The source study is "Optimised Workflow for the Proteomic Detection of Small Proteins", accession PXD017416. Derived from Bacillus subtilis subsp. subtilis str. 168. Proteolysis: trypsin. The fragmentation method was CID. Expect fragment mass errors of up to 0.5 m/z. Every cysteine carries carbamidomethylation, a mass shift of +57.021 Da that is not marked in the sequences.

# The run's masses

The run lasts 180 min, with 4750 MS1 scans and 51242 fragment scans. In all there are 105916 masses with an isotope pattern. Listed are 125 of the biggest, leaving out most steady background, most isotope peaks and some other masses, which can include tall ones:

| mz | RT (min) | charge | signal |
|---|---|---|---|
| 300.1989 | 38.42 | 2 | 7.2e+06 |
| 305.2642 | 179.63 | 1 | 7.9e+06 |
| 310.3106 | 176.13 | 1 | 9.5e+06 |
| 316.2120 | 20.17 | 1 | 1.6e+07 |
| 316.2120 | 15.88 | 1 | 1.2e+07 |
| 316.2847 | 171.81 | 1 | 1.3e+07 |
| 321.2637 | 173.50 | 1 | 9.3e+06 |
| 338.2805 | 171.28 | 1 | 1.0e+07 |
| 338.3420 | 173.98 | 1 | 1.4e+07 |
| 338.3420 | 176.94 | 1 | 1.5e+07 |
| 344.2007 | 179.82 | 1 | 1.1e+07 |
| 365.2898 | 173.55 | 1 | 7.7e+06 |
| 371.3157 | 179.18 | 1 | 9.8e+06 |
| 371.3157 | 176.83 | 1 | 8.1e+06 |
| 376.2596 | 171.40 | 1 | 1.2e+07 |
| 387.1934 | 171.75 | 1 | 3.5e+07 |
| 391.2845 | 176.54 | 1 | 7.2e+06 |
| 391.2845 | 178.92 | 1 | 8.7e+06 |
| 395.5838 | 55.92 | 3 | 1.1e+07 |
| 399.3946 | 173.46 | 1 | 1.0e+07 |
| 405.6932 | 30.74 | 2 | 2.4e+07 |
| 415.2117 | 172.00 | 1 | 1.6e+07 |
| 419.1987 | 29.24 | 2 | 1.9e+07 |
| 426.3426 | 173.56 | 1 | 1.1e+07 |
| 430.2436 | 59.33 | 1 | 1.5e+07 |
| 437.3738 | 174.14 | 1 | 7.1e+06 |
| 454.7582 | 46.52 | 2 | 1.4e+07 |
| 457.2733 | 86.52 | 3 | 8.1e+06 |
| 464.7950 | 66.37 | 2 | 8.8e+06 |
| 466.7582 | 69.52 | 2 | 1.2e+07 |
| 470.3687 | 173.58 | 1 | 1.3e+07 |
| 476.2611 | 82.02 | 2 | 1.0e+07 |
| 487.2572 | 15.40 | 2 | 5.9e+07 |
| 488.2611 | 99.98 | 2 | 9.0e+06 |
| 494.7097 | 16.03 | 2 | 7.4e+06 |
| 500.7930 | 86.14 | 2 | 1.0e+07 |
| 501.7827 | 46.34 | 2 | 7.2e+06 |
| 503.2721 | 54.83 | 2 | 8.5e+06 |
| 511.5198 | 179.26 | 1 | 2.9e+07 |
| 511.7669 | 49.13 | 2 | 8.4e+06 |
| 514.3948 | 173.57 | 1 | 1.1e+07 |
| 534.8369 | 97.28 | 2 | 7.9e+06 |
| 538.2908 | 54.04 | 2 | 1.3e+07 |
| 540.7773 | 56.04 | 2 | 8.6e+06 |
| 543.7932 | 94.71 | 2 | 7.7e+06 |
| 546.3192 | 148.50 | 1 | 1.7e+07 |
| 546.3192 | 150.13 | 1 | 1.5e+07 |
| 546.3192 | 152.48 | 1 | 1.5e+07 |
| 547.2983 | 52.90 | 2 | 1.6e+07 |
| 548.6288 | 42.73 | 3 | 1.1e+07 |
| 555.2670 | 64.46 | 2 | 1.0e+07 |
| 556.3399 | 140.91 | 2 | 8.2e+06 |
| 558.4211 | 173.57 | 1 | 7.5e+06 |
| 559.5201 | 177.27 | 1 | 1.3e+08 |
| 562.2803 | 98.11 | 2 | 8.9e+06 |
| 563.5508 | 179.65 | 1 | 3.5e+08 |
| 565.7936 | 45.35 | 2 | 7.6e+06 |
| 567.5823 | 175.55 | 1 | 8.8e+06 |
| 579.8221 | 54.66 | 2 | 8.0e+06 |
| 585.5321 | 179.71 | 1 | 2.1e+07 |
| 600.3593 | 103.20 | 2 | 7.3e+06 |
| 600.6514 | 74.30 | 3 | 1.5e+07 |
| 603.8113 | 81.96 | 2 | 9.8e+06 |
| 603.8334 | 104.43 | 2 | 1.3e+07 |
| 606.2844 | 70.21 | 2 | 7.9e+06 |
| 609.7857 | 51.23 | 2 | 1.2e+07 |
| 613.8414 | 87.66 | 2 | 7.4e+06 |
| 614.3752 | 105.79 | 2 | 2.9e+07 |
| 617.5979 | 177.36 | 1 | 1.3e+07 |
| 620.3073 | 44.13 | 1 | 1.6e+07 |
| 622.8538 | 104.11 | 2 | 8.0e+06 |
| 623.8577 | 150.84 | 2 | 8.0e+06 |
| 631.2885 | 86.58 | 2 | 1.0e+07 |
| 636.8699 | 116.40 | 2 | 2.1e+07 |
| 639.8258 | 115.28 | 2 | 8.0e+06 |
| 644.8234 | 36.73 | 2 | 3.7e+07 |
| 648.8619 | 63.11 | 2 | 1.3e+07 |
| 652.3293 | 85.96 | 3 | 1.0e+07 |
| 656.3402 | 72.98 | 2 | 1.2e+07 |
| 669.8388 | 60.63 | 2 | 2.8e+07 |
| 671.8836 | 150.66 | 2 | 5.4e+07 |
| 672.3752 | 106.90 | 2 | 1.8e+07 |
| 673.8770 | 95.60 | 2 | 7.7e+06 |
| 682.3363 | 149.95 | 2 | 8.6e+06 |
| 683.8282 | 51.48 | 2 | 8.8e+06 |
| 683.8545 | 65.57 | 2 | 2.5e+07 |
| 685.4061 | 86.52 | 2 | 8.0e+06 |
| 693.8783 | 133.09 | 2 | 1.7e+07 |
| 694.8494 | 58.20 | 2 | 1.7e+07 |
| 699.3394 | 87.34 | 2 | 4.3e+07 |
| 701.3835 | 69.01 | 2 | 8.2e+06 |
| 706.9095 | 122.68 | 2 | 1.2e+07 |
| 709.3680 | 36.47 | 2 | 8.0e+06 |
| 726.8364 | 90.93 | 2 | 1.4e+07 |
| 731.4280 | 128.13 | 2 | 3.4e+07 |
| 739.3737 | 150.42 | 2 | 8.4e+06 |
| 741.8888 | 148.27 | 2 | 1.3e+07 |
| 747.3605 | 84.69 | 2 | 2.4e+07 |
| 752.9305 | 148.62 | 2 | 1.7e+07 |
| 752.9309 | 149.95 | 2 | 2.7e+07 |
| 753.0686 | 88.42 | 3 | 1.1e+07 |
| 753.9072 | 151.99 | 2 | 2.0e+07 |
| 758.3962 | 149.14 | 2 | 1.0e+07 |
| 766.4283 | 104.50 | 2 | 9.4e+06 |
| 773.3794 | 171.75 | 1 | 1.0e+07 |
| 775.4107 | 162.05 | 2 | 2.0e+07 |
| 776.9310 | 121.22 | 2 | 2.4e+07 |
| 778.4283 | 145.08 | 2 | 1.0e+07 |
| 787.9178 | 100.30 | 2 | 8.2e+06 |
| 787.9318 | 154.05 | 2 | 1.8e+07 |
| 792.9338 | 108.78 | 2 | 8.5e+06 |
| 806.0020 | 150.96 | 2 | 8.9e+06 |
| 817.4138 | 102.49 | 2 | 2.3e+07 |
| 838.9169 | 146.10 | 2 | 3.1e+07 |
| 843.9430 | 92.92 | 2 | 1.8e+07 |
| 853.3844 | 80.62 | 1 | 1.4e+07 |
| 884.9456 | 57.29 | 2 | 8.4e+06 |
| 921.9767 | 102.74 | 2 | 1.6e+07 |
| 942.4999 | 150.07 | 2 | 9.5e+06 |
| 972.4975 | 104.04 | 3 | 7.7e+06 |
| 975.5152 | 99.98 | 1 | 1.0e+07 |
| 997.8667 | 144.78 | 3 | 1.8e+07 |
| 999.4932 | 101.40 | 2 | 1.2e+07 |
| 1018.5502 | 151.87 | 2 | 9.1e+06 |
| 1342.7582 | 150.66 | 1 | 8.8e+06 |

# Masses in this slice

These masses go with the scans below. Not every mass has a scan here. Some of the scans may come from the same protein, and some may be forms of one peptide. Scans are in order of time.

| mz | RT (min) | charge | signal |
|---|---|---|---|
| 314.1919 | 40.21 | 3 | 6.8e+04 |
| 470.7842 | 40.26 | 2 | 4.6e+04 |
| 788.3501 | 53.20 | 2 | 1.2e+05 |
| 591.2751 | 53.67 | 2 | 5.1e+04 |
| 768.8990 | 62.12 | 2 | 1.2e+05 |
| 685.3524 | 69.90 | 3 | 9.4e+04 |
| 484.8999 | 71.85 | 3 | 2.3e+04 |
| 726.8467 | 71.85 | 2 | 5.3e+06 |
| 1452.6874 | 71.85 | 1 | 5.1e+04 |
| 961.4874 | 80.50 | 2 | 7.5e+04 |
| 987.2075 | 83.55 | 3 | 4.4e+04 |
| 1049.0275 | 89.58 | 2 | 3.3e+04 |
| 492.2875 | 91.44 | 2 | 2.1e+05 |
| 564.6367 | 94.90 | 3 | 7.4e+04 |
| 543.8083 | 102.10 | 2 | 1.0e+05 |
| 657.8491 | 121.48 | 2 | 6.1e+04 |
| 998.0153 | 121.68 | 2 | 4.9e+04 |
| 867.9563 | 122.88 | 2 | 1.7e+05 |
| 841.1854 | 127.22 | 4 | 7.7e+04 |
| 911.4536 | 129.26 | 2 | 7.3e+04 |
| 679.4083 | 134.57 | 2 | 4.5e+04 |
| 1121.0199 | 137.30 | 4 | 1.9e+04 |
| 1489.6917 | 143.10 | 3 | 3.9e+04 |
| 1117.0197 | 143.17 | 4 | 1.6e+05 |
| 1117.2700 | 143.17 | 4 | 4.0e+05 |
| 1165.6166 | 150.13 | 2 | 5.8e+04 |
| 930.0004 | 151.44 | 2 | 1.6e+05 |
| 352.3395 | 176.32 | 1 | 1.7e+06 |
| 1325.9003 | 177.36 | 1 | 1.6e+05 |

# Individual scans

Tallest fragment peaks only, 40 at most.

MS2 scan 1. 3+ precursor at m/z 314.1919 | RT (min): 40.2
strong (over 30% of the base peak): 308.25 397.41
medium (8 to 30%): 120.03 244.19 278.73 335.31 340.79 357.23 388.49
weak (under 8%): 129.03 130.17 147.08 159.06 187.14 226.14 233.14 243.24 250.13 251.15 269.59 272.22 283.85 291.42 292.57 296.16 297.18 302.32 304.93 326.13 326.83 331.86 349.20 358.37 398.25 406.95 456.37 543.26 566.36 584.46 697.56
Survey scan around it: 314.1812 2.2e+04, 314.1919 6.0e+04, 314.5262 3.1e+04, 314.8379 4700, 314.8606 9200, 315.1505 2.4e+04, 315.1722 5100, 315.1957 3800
Peak annotations: y(1) +K (147.08), y(2) +P (244.19), y(3) +L (357.23), y(4) +V (456.37), y(5) +S (543.26), y(5)²⁺ (272.22), y(6)²⁺ +H (340.79), y(7)²⁺ +I (397.41), b(5) (584.46), b(6) +L (697.56), b(6)²⁺ (349.20), y(2)-H2O (226.14), y(7)-H2O²⁺ (388.49), a(2) (233.14), prec-H2O³⁺ (308.25), imm. F (120.03), y(3)+i (358.37)
Possible sequences:
#1 FIHSVLPK: 0.99
Protein: Ribulose-phosphate 3-epimerase (rpe, O34557)

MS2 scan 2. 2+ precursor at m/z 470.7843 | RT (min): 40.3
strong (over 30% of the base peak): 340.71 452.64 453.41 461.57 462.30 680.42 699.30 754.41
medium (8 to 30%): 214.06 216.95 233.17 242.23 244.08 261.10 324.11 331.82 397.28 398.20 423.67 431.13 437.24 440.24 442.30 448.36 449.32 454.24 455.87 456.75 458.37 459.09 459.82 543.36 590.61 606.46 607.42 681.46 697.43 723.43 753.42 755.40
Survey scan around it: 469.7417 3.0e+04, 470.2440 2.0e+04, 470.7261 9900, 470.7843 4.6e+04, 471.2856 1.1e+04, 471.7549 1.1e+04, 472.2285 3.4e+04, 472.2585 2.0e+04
Same neutral mass as scan 1, in a different charge state and at about the same time. The peaks in common include that scan's b(6), y(2), y(5), y(6)²⁺ and y(7)²⁺.
Peak annotations: y(2) +PK (244.08), y(5) +SVL (543.36), y(6) +H (680.42), y(6)²⁺ (340.71), y(7)²⁺ +I (397.28), b(2) +FI (261.10), b(3) +H (398.20), b(6) +SVL (697.43), a(2) (233.17), prec-H2O²⁺ (461.57), y(6)+i (681.46)
Possible sequences:
#1 FIHSVLPK: 0.99
Protein: Ribulose-phosphate 3-epimerase (rpe, O34557)

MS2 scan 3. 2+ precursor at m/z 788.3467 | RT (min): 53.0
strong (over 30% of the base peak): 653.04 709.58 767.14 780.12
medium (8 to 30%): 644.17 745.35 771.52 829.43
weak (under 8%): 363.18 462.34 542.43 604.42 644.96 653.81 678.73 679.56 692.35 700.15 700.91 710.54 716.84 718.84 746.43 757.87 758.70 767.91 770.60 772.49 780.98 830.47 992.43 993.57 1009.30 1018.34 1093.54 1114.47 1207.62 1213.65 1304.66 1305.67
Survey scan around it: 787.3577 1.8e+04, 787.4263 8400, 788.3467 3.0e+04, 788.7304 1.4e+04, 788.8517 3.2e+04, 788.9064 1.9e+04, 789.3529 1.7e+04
Peak annotations: y(3) +SEK (363.18), y(4) +V (462.34), y(6) +DD (692.35), y(7) +H (829.43), y(8) +Y (992.43), y(9) +T (1093.54), y(10) +N (1207.62), y(10)²⁺ (604.42), y(11) +P (1304.66), y(11)²⁺ (653.04), y(12)²⁺ +I (709.58), b(9) (1114.47), b(10) +V (1213.65), y(11)-H2O²⁺ (644.17), y(7)+i (830.47), y(8)+i (993.57), y(11)+i (1305.67)
Possible sequences:
#1 (carb)-DIPNTYHDDVSEK: 0.85
#2 none of these: 0.15
Protein: Uncharacterized membrane protein YmfM (ymfM, O31771)

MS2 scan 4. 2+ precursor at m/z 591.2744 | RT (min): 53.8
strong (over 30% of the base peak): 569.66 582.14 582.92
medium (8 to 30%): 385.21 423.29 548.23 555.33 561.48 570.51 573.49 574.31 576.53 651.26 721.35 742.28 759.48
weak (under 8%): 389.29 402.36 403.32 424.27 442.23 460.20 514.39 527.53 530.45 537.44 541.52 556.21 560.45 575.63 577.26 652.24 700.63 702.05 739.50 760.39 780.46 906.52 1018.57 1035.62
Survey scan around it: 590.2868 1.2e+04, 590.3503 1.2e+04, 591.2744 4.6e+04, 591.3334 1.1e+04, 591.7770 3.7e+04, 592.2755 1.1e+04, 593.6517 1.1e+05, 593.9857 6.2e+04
Peak annotations: y(3) +FEK (423.29), y(5) +LD (651.26), y(6) +E (780.46), b(3) +(carb)-RSD (402.36), b(6) +ELD (759.48), b(7) +F (906.52), b(8) +E (1035.62), b(3)-NH3 (385.21), b(4)-NH3 (514.39), b(6)-NH3 (742.28), b(8)-NH3 (1018.57), prec-H2O²⁺ (582.14), y(3)+i (424.27), y(5)+i (652.24), b(6)+i (760.39)
Possible sequences:
#1 (carb)-RSDELDFEK: 0.85
#2 none of these: 0.15
Protein: Glutamate 5-kinase 1 (proB, P39820)

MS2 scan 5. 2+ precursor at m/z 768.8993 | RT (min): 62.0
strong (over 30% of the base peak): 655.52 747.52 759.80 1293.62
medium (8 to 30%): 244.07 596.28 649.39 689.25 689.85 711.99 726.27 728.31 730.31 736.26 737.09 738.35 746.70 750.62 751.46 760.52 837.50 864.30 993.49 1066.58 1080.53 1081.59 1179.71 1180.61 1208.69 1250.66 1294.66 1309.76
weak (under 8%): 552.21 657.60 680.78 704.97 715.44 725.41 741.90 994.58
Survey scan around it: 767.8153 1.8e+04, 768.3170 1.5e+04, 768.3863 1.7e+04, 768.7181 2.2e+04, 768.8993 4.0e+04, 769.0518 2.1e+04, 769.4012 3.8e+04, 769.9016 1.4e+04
Peak annotations: y(2) +PK (244.07), y(5) +YEI (649.39), y(7) +SK (864.30), y(8) +E (993.49), y(9) +S (1080.53), y(10) +Q (1208.69), y(11) +T (1309.76), y(11)²⁺ (655.52), y(12)²⁺ +I (711.99), b(11) (1293.62), prec-H2O²⁺ (759.80), y(8)+i (994.58), y(9)+i (1081.59), b(11)+i (1294.66)
Possible sequences:
#1 (carb)-AITQSESKYEIPK: 0.85
#2 none of these: 0.15
Protein: Uncharacterized membrane protein YmfM (ymfM, O31771)

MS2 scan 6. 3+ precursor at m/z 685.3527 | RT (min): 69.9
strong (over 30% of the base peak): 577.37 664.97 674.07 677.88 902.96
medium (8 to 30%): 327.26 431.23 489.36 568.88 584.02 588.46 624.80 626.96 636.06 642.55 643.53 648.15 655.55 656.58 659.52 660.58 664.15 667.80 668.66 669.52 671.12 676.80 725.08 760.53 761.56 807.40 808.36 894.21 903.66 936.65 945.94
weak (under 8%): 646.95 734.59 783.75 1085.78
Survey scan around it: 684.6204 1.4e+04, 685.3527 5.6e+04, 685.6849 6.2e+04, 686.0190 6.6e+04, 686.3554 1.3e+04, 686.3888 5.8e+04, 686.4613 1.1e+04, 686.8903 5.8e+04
Peak annotations: y(4) (489.36), y(5) +V (588.46), y(6) +A (659.52), y(7) +T (760.53), y(11)²⁺ (624.80), y(16)²⁺ (902.96), b(7) (807.40), b(8) +E (936.65), b(10)²⁺ +DD (584.02), b(11)²⁺ +Q (648.15), b(14)²⁺ +TAV (783.75), b(13)-H2O²⁺ (725.08), y(6)+i (660.58), b(7)+i (808.36)
Possible sequences:
#1 SYSSRILEDDQTAVQTLK: 0.90
Protein: Protease HtpX homolog (htpX, O31657)

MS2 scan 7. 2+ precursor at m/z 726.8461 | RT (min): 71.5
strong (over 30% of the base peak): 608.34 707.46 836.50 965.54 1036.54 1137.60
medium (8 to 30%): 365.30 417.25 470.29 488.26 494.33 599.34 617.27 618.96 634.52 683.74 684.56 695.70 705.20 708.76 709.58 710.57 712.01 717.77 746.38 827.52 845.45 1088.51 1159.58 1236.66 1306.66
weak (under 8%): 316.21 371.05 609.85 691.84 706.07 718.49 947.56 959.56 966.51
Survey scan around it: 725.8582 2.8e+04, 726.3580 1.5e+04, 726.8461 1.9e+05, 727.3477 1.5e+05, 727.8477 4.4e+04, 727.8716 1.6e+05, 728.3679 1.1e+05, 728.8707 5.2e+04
Peak annotations: y(3) +AFK (365.30), y(4) +E (494.33), y(5) +N (608.34), y(6) +V (707.46), y(7) +E (836.50), y(8) +E (965.54), y(9) +A (1036.54), y(10) +T (1137.60), y(11) +V (1236.66), y(11)²⁺ (618.96), b(3) +TDV (316.21), b(4) +T (417.25), b(5) +A (488.26), b(6) +E (617.27), b(7) +E (746.38), b(8) +V (845.45), b(9) +N (959.56), b(10) +E (1088.51), b(11) +A (1159.58), b(12) +F (1306.66), y(8)-H2O (947.56), y(11)-H2O²⁺ (609.85), b(5)-H2O (470.29), b(6)-H2O (599.34), b(8)-H2O (827.52), prec-H2O²⁺ (717.77), y(8)+i (966.51)
Possible sequences:
#1 TDVTAEEVNEAFK: 0.99
Protein: Glyceraldehyde-3-phosphate dehydrogenase 2 (gapB, O34425)

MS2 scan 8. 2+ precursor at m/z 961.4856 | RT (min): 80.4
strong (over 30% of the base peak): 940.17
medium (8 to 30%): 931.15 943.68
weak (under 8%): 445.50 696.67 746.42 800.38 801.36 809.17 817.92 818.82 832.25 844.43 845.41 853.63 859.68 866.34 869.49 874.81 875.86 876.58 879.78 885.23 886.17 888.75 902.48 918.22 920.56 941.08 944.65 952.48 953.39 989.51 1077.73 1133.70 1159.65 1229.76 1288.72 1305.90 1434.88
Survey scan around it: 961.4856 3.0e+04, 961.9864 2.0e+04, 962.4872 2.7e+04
Peak annotations: -
Possible sequences: unassigned

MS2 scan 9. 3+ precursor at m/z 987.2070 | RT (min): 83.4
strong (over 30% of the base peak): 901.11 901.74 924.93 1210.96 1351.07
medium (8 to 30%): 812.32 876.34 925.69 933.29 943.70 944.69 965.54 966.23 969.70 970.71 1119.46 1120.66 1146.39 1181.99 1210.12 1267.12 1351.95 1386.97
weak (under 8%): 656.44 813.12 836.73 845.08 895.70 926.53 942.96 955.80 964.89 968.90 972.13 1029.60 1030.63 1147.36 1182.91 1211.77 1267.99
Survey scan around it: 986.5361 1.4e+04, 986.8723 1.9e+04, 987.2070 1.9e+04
Peak annotations: -
Possible sequences: unidentified

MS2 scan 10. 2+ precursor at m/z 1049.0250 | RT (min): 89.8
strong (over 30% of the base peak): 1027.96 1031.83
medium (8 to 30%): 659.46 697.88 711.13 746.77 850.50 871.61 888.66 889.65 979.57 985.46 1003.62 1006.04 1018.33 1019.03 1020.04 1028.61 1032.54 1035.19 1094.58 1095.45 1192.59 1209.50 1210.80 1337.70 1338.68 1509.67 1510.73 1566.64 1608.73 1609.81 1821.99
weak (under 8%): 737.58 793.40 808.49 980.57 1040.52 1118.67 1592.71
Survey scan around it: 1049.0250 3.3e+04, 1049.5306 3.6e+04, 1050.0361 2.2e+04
Relative to scan 6, the neutral mass is about 43.00 Da heavier. Recurring here: that scan's y(6). Moved by the same mass: scan 6's b(7) to 850.50, b(8) to 979.57.
Peak annotations: y(6) (659.46), y(8) +QT (888.66), y(9) +D (1003.62), y(10) +D (1118.67), b(7) (850.50), b(8) +E (979.57), b(9) +D (1094.58), b(10) +D (1209.50), b(11) +Q (1337.70), b(13) +TA (1509.67), b(14) +V (1608.73), y(8)-NH3 (871.61), b(10)-NH3 (1192.59), y(8)+i (889.65), b(8)+i (980.57), b(9)+i (1095.45)
Possible sequences:
#1 (carb)-SYSSRILEDDQTAVQTLK: 0.80
#2 none of these: 0.20
Protein: Protease HtpX homolog (htpX, O31657), if the peptide is right

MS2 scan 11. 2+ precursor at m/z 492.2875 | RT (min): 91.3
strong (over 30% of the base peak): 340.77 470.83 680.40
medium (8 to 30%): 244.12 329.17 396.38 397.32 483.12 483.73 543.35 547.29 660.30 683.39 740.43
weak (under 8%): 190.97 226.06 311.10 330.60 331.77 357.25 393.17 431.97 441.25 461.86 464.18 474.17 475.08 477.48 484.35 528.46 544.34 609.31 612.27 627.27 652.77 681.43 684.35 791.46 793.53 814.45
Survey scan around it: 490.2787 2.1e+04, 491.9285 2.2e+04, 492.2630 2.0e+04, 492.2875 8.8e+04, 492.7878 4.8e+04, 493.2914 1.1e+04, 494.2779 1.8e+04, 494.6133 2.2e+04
Compared with scan 2, the neutral mass is about 43.01 Da heavier. Shared peaks include that scan's y(2), y(5), y(6), y(6)²⁺ and y(7)²⁺. Moved by the same mass: scan 2's b(3) to 441.25, b(6) to 740.43.
Peak annotations: y(2) +PK (244.12), y(3) +L (357.25), y(5) +SV (543.35), y(6) +H (680.40), y(6)²⁺ (340.77), y(7) +I (793.53), y(7)²⁺ (397.32), b(1) +(carb)-F (190.97), b(3) +IH (441.25), b(5) +SV (627.27), b(6) +L (740.43), y(2)-H2O (226.06), b(5)-H2O (609.31), prec-H2O²⁺ (483.12), y(5)+i (544.34), y(6)+i (681.43)
Possible sequences:
#1 (carb)-FIHSVLPK: 0.85
#2 none of these: 0.15
Protein: Ribulose-phosphate 3-epimerase (rpe, O34557)

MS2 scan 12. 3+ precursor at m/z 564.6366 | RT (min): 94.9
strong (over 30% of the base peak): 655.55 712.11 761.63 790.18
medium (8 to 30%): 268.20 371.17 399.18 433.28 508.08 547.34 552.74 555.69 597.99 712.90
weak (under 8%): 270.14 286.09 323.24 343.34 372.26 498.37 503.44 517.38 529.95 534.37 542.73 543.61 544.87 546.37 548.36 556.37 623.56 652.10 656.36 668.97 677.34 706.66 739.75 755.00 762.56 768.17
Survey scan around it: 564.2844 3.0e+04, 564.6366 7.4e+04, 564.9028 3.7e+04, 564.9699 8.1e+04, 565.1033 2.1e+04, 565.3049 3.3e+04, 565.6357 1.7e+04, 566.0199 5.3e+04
Peak annotations: y(5) (503.44), y(11)²⁺ (597.99), y(11)³⁺ (399.18), y(12)²⁺ +D (655.55), y(13)²⁺ +I (712.11), y(14)²⁺ +V (761.63), y(14)³⁺ (508.08), y(15)²⁺ +G (790.18), b(3) +LGV (270.14), b(5) +ID (498.37)
Possible sequences:
#1 LGVIDDRADSFISGVK: 0.90
Protein: Prephenate dehydrogenase (tyrA, P20692)

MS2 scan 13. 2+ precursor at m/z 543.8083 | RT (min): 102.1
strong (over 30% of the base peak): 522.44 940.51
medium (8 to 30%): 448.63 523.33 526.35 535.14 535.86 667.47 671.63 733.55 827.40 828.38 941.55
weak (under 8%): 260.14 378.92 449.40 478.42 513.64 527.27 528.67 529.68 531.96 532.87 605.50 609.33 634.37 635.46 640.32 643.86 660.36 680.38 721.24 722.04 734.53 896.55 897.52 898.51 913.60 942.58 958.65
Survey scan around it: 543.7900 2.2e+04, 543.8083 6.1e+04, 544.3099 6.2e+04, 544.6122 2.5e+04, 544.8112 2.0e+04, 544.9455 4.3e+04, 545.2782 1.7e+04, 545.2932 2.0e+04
Peak annotations: y(2) +IK (260.14), y(4) +AF (478.42), y(5) +R (634.37), y(6) +V (733.55), y(7) +Y (896.55), y(7)²⁺ (448.63), b(4) (609.33), b(5) +A (680.38), b(6) +F (827.40), b(7) +I (940.51), prec-H2O²⁺ (535.14), y(6)+i (734.53), b(6)+i (828.38), b(7)+i (941.55)
Possible sequences:
#1 (carb)-FYVRAFIK: 0.85
#2 none of these: 0.15
Protein: Uncharacterized membrane protein YmfM (ymfM, O31771)

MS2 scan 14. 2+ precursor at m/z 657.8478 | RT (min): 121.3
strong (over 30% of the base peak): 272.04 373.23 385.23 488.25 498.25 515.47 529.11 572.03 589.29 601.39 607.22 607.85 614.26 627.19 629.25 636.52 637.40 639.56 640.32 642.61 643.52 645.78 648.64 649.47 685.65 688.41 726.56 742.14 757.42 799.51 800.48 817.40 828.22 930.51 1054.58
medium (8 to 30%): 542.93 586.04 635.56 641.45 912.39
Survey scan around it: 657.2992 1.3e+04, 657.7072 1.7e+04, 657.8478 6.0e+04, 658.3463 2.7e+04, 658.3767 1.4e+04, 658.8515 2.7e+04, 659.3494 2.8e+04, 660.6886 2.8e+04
Peak annotations: y(6) (589.29), y(7) +V (688.41), y(8) +E (817.40), y(9) +I (930.51), b(2) +(carb)-DL (272.04), b(3) +L (385.23), b(4) +I (498.25), b(5) +E (627.19), b(6) +V (726.56), b(10) (1054.58), y(9)-H2O (912.39), prec-H2O²⁺ (648.64)
Possible sequences:
#1 (carb)-DLLIEVDGGVNK: 0.85
#2 none of these: 0.15
Protein: Ribulose-phosphate 3-epimerase (rpe, O34557)

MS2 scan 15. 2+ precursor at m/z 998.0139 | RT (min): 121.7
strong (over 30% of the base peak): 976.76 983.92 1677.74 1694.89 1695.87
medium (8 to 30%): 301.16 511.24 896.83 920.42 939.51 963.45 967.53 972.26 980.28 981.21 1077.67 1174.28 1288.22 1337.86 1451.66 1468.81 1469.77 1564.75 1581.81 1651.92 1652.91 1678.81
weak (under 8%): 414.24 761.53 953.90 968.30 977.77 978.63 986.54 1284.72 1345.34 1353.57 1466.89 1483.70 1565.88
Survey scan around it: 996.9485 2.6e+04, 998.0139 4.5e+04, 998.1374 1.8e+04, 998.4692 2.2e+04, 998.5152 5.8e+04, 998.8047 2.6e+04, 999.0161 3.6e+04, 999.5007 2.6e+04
Peak annotations: -
Possible sequences: unassigned

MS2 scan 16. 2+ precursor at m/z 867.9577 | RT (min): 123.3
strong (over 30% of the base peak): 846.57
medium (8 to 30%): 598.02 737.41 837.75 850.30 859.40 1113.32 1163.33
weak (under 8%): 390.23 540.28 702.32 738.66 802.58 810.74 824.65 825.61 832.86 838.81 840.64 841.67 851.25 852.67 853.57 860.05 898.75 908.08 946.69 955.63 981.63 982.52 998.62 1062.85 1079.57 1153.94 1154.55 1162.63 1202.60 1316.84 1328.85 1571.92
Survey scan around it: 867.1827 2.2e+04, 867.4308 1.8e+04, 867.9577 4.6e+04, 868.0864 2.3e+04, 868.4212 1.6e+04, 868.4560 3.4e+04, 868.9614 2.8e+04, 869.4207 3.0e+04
Peak annotations: y(4) (390.23), y(7) +SFI (737.41), y(10) +RAD (1079.57), y(10)²⁺ (540.28), y(11)²⁺ +D (598.02), b(9) (998.62), b(9)-NH3 (981.63), b(15)-NH3 (1571.92), b(9)-NH3+i (982.52)
Possible sequences:
#1 (carb)-LGVIDDRADSFISGVK: 0.35
#2 none of these: 0.65
Protein: Prephenate dehydrogenase (tyrA, P20692), if the peptide is right

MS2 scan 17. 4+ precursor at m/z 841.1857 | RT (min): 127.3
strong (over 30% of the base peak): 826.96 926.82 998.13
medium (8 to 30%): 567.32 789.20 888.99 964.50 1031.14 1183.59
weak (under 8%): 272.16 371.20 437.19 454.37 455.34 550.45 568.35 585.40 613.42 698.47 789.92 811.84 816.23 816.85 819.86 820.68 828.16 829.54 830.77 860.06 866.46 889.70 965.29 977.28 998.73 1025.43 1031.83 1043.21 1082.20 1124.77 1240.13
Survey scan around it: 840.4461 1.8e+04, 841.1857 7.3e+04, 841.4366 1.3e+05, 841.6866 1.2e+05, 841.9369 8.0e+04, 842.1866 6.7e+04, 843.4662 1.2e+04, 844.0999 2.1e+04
Peak annotations: -
Possible sequences: not identified

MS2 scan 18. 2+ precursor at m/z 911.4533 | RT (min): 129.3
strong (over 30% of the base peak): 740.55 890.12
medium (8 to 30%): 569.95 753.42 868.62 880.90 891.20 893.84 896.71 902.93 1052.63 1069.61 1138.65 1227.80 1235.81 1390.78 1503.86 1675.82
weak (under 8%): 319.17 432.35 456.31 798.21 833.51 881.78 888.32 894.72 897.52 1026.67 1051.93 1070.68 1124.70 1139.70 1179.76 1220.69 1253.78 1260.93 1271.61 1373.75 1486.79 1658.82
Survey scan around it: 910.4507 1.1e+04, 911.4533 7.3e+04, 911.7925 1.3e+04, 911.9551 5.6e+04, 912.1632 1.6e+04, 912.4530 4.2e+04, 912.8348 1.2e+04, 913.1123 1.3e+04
Peak annotations: y(3) +GDK (319.17), y(4) +I (432.35), y(7) +GTY (753.42), y(8) +D (868.62), y(11) +GRG (1138.65), y(11)²⁺ (569.95), y(12) +D (1253.78), y(14)²⁺ +IL (740.55), y(15)²⁺ +D (798.21), y(16)²⁺ +A (833.51), b(4) (456.31), b(10) (1069.61), b(12) +GT (1227.80), b(13) +Y (1390.78), b(14) +I (1503.86), b(16) +GD (1675.82), y(12)-H2O (1235.81), b(10)-NH3 (1052.63), b(13)-NH3 (1373.75), b(14)-NH3 (1486.79), b(16)-NH3 (1658.82), b(10)+i (1070.68), y(11)+i (1139.70)
Possible sequences:
#1 (carb)-LADILDGRGDGTYIGDK: 0.85
#2 none of these: 0.15
Protein: Glutamate 5-kinase 1 (proB, P39820)

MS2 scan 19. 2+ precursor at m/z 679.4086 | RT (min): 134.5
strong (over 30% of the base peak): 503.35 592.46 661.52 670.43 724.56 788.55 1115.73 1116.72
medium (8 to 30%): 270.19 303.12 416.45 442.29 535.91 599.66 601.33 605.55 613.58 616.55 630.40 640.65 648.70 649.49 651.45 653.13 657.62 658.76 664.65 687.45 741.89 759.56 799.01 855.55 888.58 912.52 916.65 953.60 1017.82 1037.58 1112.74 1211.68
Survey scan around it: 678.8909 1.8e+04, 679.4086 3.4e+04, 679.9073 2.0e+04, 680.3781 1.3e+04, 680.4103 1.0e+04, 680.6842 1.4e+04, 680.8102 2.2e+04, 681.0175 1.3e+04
Peak annotations: y(3) +GVK (303.12), y(4) +L (416.45), y(5) +S (503.35), y(6) +L (616.55), y(7) +A (687.45), y(8) +T (788.55), y(9) +Q (916.65), y(10) +T (1017.82), y(12)²⁺ +LA (601.33), b(2) +(carb)-LL (270.19), b(4) +AT (442.29), b(8) (855.55), b(11) +SLG (1112.74), b(12) +V (1211.68), y(12)-H2O²⁺ (592.46), b(7)-H2O (724.56), b(10)-H2O (1037.58), prec-H2O²⁺ (670.43)
Possible sequences:
#1 (carb)-LLATQTALSLGVK: 0.80
#2 none of these: 0.20
Protein: Glutamate 5-kinase 1 (proB, P39820), if the peptide is right

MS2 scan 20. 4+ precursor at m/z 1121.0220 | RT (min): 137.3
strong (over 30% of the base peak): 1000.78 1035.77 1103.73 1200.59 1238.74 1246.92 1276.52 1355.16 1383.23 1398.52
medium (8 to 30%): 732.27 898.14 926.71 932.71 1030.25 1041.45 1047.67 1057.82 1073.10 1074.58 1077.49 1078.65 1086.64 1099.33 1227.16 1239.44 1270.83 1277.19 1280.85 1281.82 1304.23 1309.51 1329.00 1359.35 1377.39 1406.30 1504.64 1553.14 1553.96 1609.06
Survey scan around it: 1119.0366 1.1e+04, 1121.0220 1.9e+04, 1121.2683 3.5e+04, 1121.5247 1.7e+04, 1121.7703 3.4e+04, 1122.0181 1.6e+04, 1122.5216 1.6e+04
Peak annotations: y(18)²⁺ (1000.78), y(19)²⁺ +N (1057.82), y(22)²⁺ +YNT (1246.92), y(23)²⁺ +D (1304.23), y(25)²⁺ +ST (1398.52), y(25)³⁺ (932.71), y(27)²⁺ +LV (1504.64), y(28)²⁺ +P (1553.14), y(28)³⁺ (1035.77), y(29)³⁺ +E (1078.65), y(32)³⁺ +YSD (1200.59), y(33)³⁺ +D (1238.74), y(34)³⁺ +L (1276.52), y(35)³⁺ +V (1309.51)
Possible sequences:
#1 TSM(ox)YGVLDYSDEPLVSTDYNTNPHSAVIDGLTTMVMEDRK: 0.85
#2 none of these: 0.15
Protein: Glyceraldehyde-3-phosphate dehydrogenase 2 (gapB, O34425)

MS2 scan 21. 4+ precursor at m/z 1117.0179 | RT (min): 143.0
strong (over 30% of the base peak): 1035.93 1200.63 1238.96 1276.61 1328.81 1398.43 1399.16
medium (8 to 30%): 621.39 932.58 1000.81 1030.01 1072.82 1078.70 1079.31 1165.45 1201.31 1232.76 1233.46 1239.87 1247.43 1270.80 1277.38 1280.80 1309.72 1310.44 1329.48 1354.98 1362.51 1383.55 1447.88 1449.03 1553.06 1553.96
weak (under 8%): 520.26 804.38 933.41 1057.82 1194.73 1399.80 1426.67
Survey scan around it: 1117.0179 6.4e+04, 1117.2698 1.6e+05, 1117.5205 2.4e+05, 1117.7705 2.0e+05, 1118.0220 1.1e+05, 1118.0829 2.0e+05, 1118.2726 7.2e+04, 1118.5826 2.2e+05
Compared with scan 20, the neutral mass is about 16.02 Da lighter. Shared peaks include scan 20's y(25)³⁺, y(28)²⁺, y(28)³⁺, y(29)³⁺, y(32)³⁺, y(33)³⁺, y(34)³⁺ and y(35)³⁺.
Peak annotations: y(11) (1280.80), y(14)²⁺ +VID (804.38), y(18)²⁺ (1000.81), y(19)²⁺ +N (1057.82), y(21)²⁺ +NT (1165.45), y(24)²⁺ +TDY (1354.98), y(25)²⁺ +S (1398.43), y(25)³⁺ (932.58), y(26)²⁺ +V (1447.88), y(28)²⁺ +PL (1553.06), y(28)³⁺ (1035.93), y(29)³⁺ +E (1078.70), y(32)³⁺ +YSD (1200.63), y(33)³⁺ +D (1238.96), y(34)³⁺ +L (1276.61), y(35)³⁺ +V (1309.72), y(38)³⁺ +MYG (1426.67), b(11) (1232.76), b(6)-H2O (621.39)
Possible sequences:
#1 TSMYGVLDYSDEPLVSTDYNTNPHSAVIDGLTTMVMEDRK: 0.90
Protein: Glyceraldehyde-3-phosphate dehydrogenase 2 (gapB, O34425)

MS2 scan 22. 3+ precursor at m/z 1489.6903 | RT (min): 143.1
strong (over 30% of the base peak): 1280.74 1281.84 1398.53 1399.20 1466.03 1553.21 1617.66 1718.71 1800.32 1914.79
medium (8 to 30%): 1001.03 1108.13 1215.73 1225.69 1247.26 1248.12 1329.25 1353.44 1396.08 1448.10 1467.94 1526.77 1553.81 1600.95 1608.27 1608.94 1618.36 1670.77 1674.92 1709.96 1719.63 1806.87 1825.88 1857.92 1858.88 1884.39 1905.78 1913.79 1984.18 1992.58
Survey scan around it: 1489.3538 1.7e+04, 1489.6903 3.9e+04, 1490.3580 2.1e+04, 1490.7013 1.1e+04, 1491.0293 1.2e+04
Peak annotations: y(11) (1280.74), y(12) +D (1396.08), y(14) +VI (1608.27), y(22)²⁺ (1247.26), y(32)²⁺ (1800.32), y(34)²⁺ +LD (1914.79), y(36)²⁺ +GV (1992.58), y(34)-H2O²⁺ (1905.78), y(11)+i (1281.84)
Possible sequences:
#1 TSMYGVLDYSDEPLVSTDYN(deam)TNPHSAVIDGLTTMVMEDRK with an M+1 precursor: 0.60
#2 TSMYGVLDYSDEPLVSTDYNTN(deam)PHSAVIDGLTTMVMEDRK with an M+1 precursor: 0.30
Protein: Glyceraldehyde-3-phosphate dehydrogenase 2 (gapB, O34425)

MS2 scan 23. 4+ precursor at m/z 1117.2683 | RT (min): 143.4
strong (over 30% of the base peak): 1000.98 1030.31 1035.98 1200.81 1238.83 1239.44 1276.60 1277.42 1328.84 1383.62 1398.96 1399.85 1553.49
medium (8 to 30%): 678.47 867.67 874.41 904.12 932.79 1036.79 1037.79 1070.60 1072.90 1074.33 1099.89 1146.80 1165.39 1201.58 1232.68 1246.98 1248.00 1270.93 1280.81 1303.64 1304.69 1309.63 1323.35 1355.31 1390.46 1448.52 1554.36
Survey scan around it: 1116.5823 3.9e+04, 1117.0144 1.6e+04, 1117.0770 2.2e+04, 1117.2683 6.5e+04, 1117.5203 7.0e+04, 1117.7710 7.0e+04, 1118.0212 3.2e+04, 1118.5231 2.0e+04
Peak annotations: y(5) (678.47), y(11) (1280.81), y(21)²⁺ (1165.39), y(22)²⁺ +Y (1246.98), y(24)²⁺ +TD (1355.31), y(24)³⁺ (904.12), y(25)²⁺ +S (1398.96), y(25)³⁺ (932.79), y(26)²⁺ +V (1448.52), y(28)²⁺ +PL (1553.49), y(28)³⁺ (1035.98), y(32)³⁺ (1200.81), y(34)³⁺ +LD (1276.60), y(35)³⁺ +V (1309.63), y(36)³⁺ +G (1328.84), b(9) (1030.31), b(11) +SD (1232.68)
Possible sequences:
#1 TSMYGVLDYSDEPLVSTDYN(deam)TNPHSAVIDGLTTMVMEDRK: 0.35
#2 TSMYGVLDYSDEPLVSTDYNTN(deam)PHSAVIDGLTTMVMEDRK: 0.25
#3 TSMYGVLDYSDEPLVSTDYNTNPHSAVIDGLTTMVMEDRK with an M+1 precursor: 0.05
#4 none of these: 0.35
Protein: Glyceraldehyde-3-phosphate dehydrogenase 2 (gapB, O34425), if the peptide is right

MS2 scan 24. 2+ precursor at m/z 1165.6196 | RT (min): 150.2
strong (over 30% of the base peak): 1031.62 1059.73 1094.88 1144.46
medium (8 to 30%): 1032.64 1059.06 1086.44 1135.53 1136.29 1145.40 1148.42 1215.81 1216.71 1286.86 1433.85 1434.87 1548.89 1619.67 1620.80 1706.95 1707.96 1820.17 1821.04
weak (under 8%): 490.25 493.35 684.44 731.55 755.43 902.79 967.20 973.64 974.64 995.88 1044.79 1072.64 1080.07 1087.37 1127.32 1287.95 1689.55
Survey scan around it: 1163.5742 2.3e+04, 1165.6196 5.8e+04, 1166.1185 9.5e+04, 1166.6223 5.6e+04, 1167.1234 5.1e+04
Peak annotations: y(4) (490.25), y(6) +IK (731.55), y(9) +GNE (1031.62), y(10) +L (1144.46), y(11) +A (1215.81), y(12) +A (1286.86), y(13) +F (1433.85), y(14) +D (1548.89), y(15) +A (1619.67), y(16) +S (1706.95), y(17) +L (1820.17), y(18)²⁺ +I (967.20), y(20)²⁺ +PS (1059.06), y(21)²⁺ +A (1094.88), b(10) (1044.79), b(5)-H2O (493.35), y(9)+i (1032.64), y(10)+i (1145.40), y(12)+i (1287.95), y(13)+i (1434.87), y(16)+i (1707.96), y(17)+i (1821.04)
Possible sequences:
#1 (carb)-VAPSILSADFAALGNEIKDVEK: 0.80
#2 none of these: 0.20
Protein: Ribulose-phosphate 3-epimerase (rpe, O34557), if the peptide is right

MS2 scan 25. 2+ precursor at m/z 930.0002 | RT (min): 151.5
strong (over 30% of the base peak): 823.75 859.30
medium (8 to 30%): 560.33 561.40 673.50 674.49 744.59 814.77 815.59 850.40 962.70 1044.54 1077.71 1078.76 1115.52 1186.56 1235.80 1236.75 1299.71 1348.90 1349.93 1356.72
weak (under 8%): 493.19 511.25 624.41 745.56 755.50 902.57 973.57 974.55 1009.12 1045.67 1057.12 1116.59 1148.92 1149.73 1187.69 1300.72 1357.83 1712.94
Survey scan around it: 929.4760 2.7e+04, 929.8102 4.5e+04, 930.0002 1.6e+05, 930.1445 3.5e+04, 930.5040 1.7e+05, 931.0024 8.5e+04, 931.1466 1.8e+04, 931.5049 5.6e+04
Peak annotations: y(5) (560.33), y(6) +L (673.50), y(7) +A (744.59), y(8) +A (815.59), y(9) +F (962.70), y(10) +D (1077.71), y(11) +A (1148.92), y(12) +S (1235.80), y(13) +L (1348.90), y(16)²⁺ +PSI (823.75), y(17)²⁺ +A (859.30), b(5) (511.25), b(6) +L (624.41), b(10) (1044.54), b(11) +A (1115.52), b(12) +A (1186.56), b(13) +L (1299.71), b(14) +G (1356.72), b(17) +NEI (1712.94), y(16)-H2O²⁺ (814.77), b(5)-H2O (493.19), y(5)+i (561.40), y(6)+i (674.49), y(7)+i (745.56), b(10)+i (1045.67), y(10)+i (1078.76), b(11)+i (1116.59), b(12)+i (1187.69), y(12)+i (1236.75), b(13)+i (1300.72), y(13)+i (1349.93), b(14)+i (1357.83)
Possible sequences:
#1 (carb)-VAPSILSADFAALGNEIK: 0.85
#2 none of these: 0.15
Protein: Ribulose-phosphate 3-epimerase (rpe, O34557)

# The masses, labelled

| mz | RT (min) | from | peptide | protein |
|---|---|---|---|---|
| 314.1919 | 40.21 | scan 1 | FIHSVLPK | rpe |
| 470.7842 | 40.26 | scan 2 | FIHSVLPK | rpe |
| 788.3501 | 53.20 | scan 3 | (carb)-DIPNTYHDDVSEK | ymfM |
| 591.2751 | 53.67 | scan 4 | (carb)-RSDELDFEK | proB |
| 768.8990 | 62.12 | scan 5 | (carb)-AITQSESKYEIPK | ymfM |
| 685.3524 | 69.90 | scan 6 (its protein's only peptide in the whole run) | SYSSRILEDDQTAVQTLK | htpX (rests on one peptide) |
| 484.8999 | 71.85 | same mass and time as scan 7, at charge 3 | TDVTAEEVNEAFK | gapB |
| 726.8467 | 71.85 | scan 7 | TDVTAEEVNEAFK | gapB |
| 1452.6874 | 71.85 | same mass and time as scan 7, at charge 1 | TDVTAEEVNEAFK | gapB |
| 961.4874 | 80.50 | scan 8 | unassigned | - |
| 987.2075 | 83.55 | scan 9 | unassigned | - |
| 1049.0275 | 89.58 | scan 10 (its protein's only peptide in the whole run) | (carb)-SYSSRILEDDQTAVQTLK (uncertain) | htpX, if the peptide is right (rests on one peptide) |
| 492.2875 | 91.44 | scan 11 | (carb)-FIHSVLPK | rpe |
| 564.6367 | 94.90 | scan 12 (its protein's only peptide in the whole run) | LGVIDDRADSFISGVK | tyrA (rests on one peptide) |
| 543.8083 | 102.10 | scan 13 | (carb)-FYVRAFIK | ymfM |
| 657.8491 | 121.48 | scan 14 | (carb)-DLLIEVDGGVNK | rpe |
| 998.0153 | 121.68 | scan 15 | unassigned | - |
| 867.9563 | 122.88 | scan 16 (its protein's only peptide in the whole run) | (carb)-LGVIDDRADSFISGVK (only a guess) | tyrA, if the peptide is right (rests on one peptide) |
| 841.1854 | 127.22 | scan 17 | unassigned | - |
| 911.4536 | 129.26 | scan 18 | (carb)-LADILDGRGDGTYIGDK | proB |
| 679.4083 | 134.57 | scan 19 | (carb)-LLATQTALSLGVK (uncertain) | proB, if the peptide is right |
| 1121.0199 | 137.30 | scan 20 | TSM(ox)YGVLDYSDEPLVSTDYNTNPHSAVIDGLTTMVMEDRK | gapB |
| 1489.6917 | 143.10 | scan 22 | TSMYGVLDYSDEPLVSTDYN(deam)TNPHSAVIDGLTTMVMEDRK with an M+1 precursor (uncertain) | gapB |
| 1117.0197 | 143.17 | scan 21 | TSMYGVLDYSDEPLVSTDYNTNPHSAVIDGLTTMVMEDRK | gapB |
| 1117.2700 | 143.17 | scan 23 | TSMYGVLDYSDEPLVSTDYN(deam)TNPHSAVIDGLTTMVMEDRK (only a guess) | gapB, if the peptide is right |
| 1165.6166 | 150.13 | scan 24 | (carb)-VAPSILSADFAALGNEIKDVEK (uncertain) | rpe, if the peptide is right |
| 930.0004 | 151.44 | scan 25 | (carb)-VAPSILSADFAALGNEIK | rpe |
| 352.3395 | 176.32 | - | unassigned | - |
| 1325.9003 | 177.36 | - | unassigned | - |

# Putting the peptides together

- Scans 1, 2, 11, 14 and 25: 3 peptides of Ribulose-phosphate 3-epimerase (rpe, O34557). These scans cover residues 4-21, 147-154 and 169-180 of its 217 residues. Scan 24 may belong here too.
- Scans 3, 5 and 13: 3 peptides of Uncharacterized membrane protein YmfM (ymfM, O31771). These scans cover residues 32-39, 59-71 and 130-142 of its 288 residues.
- Scans 4 and 18: 2 peptides of Glutamate 5-kinase 1 (proB, P39820). These scans cover residues 241-257 and 342-350 of its 365 residues. Scan 19 may belong here too.
- Scans 7, 20, 21 and 22: 2 peptides of Glyceraldehyde-3-phosphate dehydrogenase 2 (gapB, O34425). These scans cover residues 250-262 and 267-306 of its 340 residues. Scan 23 may belong here too.